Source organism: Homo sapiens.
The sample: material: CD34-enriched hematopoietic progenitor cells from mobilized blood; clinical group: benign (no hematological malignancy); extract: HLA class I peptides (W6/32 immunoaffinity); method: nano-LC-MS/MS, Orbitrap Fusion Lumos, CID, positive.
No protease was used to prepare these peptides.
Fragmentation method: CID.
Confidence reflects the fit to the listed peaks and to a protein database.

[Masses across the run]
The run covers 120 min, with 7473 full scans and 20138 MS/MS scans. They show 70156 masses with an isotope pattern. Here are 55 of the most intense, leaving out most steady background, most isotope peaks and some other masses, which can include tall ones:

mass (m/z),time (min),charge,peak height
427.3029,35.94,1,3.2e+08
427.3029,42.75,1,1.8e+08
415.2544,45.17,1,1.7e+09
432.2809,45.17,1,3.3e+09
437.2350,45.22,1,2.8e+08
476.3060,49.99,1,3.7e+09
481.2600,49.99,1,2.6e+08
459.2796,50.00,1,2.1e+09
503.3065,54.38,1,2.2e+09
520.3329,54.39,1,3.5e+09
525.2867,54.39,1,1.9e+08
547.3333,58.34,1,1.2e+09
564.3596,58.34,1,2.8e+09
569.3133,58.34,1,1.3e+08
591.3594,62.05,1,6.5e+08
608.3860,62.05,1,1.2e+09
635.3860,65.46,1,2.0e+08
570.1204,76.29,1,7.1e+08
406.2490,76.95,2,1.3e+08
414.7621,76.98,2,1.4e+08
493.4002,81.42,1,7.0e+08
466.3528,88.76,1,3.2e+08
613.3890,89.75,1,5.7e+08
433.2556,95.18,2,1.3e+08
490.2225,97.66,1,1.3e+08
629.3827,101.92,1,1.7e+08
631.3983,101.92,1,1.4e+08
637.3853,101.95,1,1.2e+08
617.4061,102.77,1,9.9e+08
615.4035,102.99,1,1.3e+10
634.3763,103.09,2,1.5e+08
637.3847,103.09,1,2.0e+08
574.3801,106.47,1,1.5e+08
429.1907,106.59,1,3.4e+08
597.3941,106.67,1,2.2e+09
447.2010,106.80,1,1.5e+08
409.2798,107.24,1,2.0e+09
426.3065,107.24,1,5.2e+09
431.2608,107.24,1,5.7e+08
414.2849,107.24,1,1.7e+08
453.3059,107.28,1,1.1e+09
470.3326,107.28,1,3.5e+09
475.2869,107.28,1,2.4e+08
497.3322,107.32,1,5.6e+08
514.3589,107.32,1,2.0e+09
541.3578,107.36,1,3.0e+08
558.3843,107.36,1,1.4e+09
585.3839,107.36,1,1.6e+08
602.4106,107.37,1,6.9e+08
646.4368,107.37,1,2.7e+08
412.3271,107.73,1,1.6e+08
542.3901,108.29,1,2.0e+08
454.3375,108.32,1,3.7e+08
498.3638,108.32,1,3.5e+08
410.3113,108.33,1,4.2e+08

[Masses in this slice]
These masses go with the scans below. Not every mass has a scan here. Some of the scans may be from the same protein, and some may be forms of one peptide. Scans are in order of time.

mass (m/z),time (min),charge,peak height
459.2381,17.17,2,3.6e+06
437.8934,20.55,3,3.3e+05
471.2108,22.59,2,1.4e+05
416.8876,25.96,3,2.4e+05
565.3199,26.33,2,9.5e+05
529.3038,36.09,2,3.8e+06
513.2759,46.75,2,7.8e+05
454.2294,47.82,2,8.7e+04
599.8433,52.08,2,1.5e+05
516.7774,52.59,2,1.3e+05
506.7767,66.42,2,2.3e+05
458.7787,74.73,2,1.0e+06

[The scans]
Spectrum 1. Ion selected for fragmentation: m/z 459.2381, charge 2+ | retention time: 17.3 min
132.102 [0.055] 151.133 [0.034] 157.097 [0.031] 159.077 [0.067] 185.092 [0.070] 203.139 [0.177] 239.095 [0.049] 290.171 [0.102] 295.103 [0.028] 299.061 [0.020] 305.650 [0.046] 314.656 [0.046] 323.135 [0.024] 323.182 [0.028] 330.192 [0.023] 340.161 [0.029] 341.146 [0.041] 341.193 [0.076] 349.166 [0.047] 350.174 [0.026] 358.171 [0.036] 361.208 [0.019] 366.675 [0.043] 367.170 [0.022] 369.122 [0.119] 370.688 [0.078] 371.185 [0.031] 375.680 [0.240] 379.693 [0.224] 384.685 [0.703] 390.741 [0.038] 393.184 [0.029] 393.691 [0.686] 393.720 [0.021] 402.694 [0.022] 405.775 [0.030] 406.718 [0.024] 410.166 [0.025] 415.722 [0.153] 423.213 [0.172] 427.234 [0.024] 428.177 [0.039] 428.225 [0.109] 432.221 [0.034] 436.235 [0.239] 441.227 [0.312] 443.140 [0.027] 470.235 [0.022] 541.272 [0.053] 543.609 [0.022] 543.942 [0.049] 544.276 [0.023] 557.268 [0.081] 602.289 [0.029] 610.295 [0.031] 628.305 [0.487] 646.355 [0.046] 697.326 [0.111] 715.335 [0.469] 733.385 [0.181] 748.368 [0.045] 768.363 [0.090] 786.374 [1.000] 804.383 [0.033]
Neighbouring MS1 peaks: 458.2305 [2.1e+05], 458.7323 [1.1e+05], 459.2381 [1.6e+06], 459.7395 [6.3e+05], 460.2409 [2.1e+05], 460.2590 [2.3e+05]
Top hit: SPSREASAL - 0.99
Protein: Thrombopoietin receptor (MPL, P40238)
What each peak is: 132.102 [y1], 203.139 [y2], 290.171 [y3], 361.208 [y4], 646.355 [y6], 733.385 [y7], 415.722 [y8^2], 185.092 [b2], 428.225 [b4], 557.268 [b5], 628.305 [b6], 314.656 [b6^2], 715.335 [b7], 358.171 [b7^2], 786.374 [b8], 393.691 [b8^2], 406.718 [y8-18^2], 610.295 [b6-18], 305.650 [b6-18^2], 697.326 [b7-18], 349.166 [b7-18^2], 768.363 [b8-18], 384.685 [b8-18^2], 157.097 [a2], 159.077 [int(AS)], 323.182 [int(PSR-18)], 341.193 [int(PSR)], 470.235 [int(PSRE)], 541.272 [int(PSREA)]

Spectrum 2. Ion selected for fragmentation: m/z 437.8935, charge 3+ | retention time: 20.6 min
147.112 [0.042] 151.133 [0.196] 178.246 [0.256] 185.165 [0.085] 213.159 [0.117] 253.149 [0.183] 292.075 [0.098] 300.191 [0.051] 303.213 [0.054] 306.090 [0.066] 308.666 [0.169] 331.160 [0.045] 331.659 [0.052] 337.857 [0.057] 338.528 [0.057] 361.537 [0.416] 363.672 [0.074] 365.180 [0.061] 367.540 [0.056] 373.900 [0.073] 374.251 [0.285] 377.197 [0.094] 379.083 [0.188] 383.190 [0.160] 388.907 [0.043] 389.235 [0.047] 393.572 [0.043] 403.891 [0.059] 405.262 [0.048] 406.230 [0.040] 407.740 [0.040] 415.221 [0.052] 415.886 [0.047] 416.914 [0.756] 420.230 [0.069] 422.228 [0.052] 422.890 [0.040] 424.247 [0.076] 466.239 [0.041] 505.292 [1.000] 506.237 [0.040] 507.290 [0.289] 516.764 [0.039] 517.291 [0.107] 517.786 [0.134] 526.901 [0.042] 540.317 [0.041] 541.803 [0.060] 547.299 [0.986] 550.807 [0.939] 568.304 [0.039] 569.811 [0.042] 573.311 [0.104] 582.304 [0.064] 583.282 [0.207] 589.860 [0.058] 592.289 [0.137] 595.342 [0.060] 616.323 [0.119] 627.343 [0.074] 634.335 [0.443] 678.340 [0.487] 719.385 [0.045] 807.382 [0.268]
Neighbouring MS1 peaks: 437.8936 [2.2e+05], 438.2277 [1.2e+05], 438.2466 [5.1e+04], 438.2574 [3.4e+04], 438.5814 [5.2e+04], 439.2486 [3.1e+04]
Top hit: RIYNMEMARK - 0.99
Protein: Small ribosomal subunit protein bS21m (MRPS21, P82921)
What each peak is: 147.112 [y1], 303.213 [y2], 374.251 [y3], 505.292 [y4], 253.149 [y4^2], 634.335 [y5], 383.190 [y6^2], 547.299 [b4], 678.340 [b5], 807.382 [b6], 583.282 [b9^2], 616.323 [y5-18], 308.666 [y5-18^2], 331.160 [b5-17^2], 405.262 [a3]

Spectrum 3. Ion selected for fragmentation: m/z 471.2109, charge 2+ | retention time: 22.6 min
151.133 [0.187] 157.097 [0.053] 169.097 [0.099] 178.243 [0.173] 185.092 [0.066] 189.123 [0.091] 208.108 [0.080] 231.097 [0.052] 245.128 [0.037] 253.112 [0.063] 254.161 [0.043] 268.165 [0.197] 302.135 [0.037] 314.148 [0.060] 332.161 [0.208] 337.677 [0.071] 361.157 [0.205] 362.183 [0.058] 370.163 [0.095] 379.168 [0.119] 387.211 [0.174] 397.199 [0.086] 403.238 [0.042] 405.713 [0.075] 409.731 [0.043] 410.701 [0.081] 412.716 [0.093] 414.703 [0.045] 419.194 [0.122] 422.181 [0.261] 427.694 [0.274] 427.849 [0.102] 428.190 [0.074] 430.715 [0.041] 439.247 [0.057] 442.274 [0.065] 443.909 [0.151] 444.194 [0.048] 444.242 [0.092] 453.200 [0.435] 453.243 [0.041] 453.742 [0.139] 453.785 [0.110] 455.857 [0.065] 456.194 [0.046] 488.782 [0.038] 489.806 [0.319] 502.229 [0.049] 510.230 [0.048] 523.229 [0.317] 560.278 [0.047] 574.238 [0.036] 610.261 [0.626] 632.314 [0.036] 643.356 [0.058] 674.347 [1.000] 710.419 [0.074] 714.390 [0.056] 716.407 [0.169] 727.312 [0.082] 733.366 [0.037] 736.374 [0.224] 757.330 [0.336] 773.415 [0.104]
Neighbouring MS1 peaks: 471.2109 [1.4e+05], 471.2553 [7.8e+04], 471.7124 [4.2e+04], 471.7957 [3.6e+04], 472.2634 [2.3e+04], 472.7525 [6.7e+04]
Top hit: SPFSTGRSC - 0.99
Protein: Lysine-specific demethylase 5B (KDM5B, Q9UGL1)
What each peak is: 422.181 [y4], 523.229 [y5], 610.261 [y6], 757.330 [y7], 379.168 [y7^2], 427.694 [y8^2], 185.092 [b2], 332.161 [b3], 419.194 [b4], 733.366 [b7], 410.701 [b8^2], 253.112 [y5-18^2], 370.163 [y7-18^2], 314.148 [b3-18], 502.229 [b5-18], 157.097 [a2]

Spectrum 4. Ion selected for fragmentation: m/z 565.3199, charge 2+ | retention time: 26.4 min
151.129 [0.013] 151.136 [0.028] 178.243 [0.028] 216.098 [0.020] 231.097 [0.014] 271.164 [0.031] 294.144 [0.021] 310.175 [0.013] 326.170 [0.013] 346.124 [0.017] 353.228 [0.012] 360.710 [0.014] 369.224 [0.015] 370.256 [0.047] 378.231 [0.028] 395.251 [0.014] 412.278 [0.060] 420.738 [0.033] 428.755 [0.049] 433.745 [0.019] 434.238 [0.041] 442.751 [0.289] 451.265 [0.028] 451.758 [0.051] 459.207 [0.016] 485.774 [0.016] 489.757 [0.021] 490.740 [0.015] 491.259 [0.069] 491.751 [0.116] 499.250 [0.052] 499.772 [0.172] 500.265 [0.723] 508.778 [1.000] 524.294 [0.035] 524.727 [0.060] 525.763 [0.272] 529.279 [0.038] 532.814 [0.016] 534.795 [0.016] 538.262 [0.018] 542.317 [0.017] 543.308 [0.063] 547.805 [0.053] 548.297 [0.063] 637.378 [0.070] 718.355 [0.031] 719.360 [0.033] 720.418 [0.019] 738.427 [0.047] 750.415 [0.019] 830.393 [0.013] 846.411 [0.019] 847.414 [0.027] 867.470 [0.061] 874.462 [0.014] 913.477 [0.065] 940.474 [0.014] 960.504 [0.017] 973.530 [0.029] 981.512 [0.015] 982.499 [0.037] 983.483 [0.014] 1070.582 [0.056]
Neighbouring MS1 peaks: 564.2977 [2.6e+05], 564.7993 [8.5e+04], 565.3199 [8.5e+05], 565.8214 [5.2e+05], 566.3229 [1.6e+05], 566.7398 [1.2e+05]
Top hit: RVREITENL - 0.99
Protein: Plastin-2 (LCP1, P13796)
What each peak is: 718.355 [y6], 874.462 [y7], 973.530 [y8], 412.278 [b3], 271.164 [b4^2], 378.231 [b6^2], 442.751 [b7^2], 499.772 [b8^2], 459.207 [y4-17], 395.251 [b3-17], 524.294 [b4-17], 637.378 [b5-17], 738.427 [b6-17], 369.224 [b6-18^2], 867.470 [b7-17], 433.745 [b7-18^2], 434.238 [b7-17^2], 981.512 [b8-17], 491.259 [b8-17^2]

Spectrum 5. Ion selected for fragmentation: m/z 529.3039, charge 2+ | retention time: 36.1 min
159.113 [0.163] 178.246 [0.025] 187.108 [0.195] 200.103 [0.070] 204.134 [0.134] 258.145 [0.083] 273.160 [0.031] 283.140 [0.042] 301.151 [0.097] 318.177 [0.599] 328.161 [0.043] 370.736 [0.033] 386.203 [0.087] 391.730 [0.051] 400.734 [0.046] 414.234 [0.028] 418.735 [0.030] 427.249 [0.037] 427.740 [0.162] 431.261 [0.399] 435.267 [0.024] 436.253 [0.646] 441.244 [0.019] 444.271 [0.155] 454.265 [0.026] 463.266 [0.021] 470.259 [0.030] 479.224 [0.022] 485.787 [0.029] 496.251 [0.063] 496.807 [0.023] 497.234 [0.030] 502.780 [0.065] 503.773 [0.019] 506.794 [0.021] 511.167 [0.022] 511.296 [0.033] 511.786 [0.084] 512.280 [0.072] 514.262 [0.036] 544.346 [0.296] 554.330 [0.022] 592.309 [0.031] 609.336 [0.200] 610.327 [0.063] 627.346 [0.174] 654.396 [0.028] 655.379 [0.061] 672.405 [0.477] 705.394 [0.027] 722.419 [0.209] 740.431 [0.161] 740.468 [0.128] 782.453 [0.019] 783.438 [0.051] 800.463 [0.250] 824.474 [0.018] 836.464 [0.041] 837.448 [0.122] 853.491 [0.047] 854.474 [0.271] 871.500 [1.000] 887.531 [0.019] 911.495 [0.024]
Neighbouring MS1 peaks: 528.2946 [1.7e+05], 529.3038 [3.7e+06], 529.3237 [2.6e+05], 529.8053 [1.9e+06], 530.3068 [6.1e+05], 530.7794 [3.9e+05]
Top hit: SVAQQLLNGK - 0.99
Protein: Lysine-specific demethylase 5B (KDM5B, Q9UGL1)
What each peak is: 204.134 [y2], 318.177 [y3], 431.261 [y4], 544.346 [y5], 672.405 [y6], 800.463 [y7], 400.734 [y7^2], 871.500 [y8], 436.253 [y8^2], 485.787 [y9^2], 187.108 [b2], 258.145 [b3], 386.203 [b4], 514.262 [b5], 627.346 [b6], 740.431 [b7], 854.474 [b8], 911.495 [b9], 301.151 [y3-17], 414.234 [y4-17], 655.379 [y6-17], 783.438 [y7-17], 427.740 [y8-17^2], 496.251 [b5-18], 497.234 [b5-17], 609.336 [b6-18], 722.419 [b7-18], 836.464 [b8-18], 837.448 [b8-17], 159.113 [a2], 200.103 [int(AQ)], 328.161 [int(AQQ)], 441.244 [int(AQQL)]

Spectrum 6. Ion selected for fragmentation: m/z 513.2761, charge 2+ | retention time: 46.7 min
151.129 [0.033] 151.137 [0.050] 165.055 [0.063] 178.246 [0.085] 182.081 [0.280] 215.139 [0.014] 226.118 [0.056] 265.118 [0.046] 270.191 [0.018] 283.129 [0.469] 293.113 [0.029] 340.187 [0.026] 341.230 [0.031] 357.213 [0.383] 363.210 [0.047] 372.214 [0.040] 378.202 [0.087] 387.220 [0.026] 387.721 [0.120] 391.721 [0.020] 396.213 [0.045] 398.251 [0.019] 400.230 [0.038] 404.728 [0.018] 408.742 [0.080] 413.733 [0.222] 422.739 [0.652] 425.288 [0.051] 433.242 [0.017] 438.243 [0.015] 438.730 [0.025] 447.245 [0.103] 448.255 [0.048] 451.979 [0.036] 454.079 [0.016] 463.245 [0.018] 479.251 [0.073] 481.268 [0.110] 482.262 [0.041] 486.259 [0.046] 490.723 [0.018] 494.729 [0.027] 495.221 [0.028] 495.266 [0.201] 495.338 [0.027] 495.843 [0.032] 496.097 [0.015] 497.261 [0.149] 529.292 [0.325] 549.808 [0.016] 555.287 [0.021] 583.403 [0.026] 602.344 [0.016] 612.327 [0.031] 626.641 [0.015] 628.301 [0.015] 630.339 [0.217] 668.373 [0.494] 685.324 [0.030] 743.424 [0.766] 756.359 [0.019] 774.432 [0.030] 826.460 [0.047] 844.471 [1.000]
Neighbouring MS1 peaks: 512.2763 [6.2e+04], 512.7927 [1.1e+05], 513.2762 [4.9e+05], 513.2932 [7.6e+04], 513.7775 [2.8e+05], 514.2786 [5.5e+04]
Top hit: RLAGMTLTY - 0.99
Protein: RNA-binding motif, single-stranded-interacting protein 1 (RBMS1, P29558)
What each peak is: 182.081 [y1], 283.129 [y2], 396.213 [y3], 497.261 [y4], 628.301 [y5], 685.324 [y6], 756.359 [y7], 270.191 [b2], 341.230 [b3], 398.251 [b4], 529.292 [b5], 630.339 [b6], 743.424 [b7], 372.214 [b7^2], 844.471 [b8], 422.739 [b8^2], 265.118 [y2-18], 378.202 [y3-18], 479.251 [y4-18], 612.327 [b6-18], 363.210 [b7-18^2], 826.460 [b8-18], 413.733 [b8-18^2], 602.344 [a6], 215.139 [int(TL)]

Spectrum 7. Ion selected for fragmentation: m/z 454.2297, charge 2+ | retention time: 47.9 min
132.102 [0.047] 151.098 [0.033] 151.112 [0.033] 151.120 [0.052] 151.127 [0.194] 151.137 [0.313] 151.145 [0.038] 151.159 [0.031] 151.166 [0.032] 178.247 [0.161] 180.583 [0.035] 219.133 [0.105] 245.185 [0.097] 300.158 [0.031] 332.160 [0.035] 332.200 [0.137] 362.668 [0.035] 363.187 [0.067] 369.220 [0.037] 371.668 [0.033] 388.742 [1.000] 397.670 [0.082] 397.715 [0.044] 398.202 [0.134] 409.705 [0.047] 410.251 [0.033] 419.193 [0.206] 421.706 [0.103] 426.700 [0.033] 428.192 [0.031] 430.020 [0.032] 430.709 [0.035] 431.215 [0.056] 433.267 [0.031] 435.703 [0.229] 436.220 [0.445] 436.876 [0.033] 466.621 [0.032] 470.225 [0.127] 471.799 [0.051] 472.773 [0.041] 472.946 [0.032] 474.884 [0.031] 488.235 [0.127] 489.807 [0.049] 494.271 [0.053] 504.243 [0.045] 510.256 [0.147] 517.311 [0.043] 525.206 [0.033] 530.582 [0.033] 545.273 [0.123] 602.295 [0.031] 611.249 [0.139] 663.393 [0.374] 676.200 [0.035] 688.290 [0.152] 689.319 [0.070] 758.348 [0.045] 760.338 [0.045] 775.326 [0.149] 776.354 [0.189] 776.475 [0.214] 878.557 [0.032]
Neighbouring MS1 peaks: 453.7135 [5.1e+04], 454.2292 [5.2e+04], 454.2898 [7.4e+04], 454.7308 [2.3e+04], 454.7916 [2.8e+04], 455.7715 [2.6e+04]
Top hit: APASAFGSSL - 0.90
Protein: RelA-associated inhibitor (PPP1R13L, Q8WUF5)
What each peak is: 132.102 [y1], 219.133 [y2], 363.187 [y4], 510.256 [y5], 398.202 [b5], 545.273 [b6], 602.295 [b7], 689.319 [b8], 776.354 [b9], 758.348 [b9-18]

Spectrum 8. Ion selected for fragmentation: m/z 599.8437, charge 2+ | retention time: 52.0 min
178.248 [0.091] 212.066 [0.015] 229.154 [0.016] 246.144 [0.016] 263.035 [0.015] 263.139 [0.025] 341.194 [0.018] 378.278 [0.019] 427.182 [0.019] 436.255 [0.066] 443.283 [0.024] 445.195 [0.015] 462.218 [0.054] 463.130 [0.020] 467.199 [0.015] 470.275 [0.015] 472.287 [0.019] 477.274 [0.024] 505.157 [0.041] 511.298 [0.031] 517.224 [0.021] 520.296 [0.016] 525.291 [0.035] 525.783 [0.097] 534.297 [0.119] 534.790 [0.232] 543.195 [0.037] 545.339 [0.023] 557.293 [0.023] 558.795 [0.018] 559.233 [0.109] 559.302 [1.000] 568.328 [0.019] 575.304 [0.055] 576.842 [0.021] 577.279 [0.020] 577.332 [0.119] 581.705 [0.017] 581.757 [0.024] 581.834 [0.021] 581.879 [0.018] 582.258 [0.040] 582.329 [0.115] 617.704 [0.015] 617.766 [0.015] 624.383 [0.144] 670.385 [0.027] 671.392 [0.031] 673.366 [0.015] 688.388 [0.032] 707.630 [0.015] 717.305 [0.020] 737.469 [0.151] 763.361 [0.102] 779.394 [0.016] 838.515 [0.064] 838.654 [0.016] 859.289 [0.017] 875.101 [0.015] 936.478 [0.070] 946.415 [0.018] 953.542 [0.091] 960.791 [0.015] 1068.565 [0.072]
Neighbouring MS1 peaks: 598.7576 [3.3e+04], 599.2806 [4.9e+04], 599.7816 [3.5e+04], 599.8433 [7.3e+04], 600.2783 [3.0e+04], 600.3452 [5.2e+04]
Top hit: SPRGIILTDNL - 0.99
Protein: Low density lipoprotein receptor adapter protein 1 (LDLRAP1, Q5SW96)
What each peak is: 246.144 [y2], 462.218 [y4], 575.304 [y5], 688.388 [y6], 341.194 [b3], 511.298 [b5], 624.383 [b6], 737.469 [b7], 838.515 [b8], 953.542 [b9], 477.274 [b9^2], 534.297 [b10^2], 445.195 [y4-17], 557.293 [y5-18], 525.291 [b10-18^2], 525.783 [b10-17^2]

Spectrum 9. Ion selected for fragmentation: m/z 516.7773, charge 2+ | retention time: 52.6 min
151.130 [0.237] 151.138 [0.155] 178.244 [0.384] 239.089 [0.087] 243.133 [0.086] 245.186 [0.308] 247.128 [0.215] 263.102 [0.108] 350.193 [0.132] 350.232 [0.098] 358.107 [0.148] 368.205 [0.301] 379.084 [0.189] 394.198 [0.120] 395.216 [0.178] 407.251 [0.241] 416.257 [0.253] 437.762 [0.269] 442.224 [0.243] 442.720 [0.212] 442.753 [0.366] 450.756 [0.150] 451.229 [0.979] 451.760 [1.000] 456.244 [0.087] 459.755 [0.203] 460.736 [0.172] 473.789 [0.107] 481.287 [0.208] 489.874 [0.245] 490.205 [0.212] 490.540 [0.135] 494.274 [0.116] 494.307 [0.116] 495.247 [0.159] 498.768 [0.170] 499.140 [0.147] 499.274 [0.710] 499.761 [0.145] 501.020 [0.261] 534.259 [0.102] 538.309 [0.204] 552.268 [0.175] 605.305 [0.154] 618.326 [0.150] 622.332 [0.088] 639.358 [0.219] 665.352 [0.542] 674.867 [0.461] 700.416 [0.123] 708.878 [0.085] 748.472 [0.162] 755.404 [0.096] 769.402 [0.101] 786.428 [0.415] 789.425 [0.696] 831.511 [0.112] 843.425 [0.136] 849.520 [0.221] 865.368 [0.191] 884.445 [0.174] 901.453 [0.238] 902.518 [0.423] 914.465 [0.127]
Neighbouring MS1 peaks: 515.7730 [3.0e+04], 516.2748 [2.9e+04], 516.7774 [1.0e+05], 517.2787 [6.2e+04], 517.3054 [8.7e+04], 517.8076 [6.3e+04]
Top hit: NPRIGTFDL - 0.99
Protein: Delta(14)-sterol reductase LBR (LBR, Q14739)
What each peak is: 247.128 [y2], 394.198 [y3], 495.247 [y4], 552.268 [y5], 665.352 [y6], 459.755 [y8^2], 368.205 [b3], 481.287 [b4], 538.309 [b5], 639.358 [b6], 786.428 [b7], 901.453 [b8], 451.229 [b8^2], 534.259 [y5-18], 450.756 [y8-18^2], 350.193 [b3-18], 622.332 [b6-17], 769.402 [b7-17], 442.224 [b8-18^2], 442.720 [b8-17^2]
Apparently also in the isolation window: SPTYRALLL (2+), giving 245.186 [y2], 605.305 [b5], 748.472 [y6], 789.425 [b7], 849.520 [y7]

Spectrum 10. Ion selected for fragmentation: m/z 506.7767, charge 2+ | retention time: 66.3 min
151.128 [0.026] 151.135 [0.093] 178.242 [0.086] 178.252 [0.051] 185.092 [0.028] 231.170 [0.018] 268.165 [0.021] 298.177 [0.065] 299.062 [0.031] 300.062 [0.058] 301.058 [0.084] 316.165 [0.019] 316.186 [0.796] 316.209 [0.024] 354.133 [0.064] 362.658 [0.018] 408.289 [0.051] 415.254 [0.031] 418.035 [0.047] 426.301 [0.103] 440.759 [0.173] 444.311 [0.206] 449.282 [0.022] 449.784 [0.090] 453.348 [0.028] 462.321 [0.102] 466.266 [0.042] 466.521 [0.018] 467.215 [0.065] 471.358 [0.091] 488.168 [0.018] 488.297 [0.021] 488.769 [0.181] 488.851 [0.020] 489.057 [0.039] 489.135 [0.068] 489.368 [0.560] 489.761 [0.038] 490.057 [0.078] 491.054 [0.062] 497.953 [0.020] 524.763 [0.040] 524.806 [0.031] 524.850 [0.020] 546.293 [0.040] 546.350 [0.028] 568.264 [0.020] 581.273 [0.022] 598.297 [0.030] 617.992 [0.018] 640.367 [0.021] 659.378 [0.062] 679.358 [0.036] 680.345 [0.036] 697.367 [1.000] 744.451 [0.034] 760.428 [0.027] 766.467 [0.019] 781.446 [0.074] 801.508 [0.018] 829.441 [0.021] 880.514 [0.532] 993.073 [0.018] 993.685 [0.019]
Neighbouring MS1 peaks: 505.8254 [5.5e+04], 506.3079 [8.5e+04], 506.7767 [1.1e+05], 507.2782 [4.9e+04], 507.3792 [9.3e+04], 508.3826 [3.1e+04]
Top hit: QPFPGAVPSL - 0.90
Protein: Membrane-bound acylglycerophosphatidylinositol O-acyltransferase MBOAT7 (MBOAT7, Q96N66)
What each peak is: 316.186 [y3], 415.254 [y4], 640.367 [y7], 598.297 [b6], 697.367 [b7], 298.177 [y3-18], 581.273 [b6-17], 679.358 [b7-18], 680.345 [b7-17]
Apparently also in the isolation window: APVPTTTLVL (2+), giving 231.170 [y2], 268.165 [b3], 466.266 [b5], 546.350 [y5], 744.451 [y7], 781.446 [b8], 880.514 [b9]

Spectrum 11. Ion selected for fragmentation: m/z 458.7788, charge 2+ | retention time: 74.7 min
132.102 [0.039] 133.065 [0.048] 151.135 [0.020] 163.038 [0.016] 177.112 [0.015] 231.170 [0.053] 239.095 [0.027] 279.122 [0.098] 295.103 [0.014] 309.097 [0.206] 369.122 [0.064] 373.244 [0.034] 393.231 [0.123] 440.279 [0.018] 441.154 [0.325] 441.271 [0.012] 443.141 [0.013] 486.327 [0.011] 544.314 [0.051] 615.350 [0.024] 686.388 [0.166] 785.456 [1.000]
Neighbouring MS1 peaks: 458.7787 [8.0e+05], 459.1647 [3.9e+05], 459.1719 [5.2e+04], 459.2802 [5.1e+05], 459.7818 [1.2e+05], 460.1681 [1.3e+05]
Top hit: APVYLAAVL - 0.85; APVYLAAVI - 0.15
The sequence fits with Ile and with Leu.
Protein: Histone H2A type 1-A (H2AC1, Q96QV6) (or a close relative)
What each peak is (top candidate): 132.102 [y1], 231.170 [y2], 373.244 [y4], 486.327 [y5], 544.314 [b5], 615.350 [b6], 686.388 [b7], 785.456 [b8]

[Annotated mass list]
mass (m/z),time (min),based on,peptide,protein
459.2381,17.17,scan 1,SPSREASAL,MPL
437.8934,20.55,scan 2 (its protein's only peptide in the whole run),RIYNMEMARK,MRPS21 (rests on one peptide)
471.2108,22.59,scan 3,SPFSTGRSC,KDM5B
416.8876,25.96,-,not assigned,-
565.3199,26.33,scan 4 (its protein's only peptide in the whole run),RVREITENL,LCP1 (rests on one peptide)
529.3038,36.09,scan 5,SVAQQLLNGK,KDM5B
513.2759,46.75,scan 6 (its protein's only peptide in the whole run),RLAGMTLTY,RBMS1 (rests on one peptide)
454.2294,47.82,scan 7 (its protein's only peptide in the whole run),APASAFGSSL,PPP1R13L (rests on one peptide)
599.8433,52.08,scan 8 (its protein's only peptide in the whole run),SPRGIILTDNL,LDLRAP1 (rests on one peptide)
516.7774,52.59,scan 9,NPRIGTFDL,LBR
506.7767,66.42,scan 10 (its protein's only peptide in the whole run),QPFPGAVPSL,MBOAT7 (rests on one peptide)
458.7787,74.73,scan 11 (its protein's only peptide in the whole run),APVYLAAVL,H2AC1 (or a close relative) (rests on one peptide)

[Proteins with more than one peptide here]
- Scans 3 and 5: 2 peptides of Lysine-specific demethylase 5B (KDM5B, Q9UGL1). These scans cover residues 812-821 and 1328-1336 of its 1544 residues.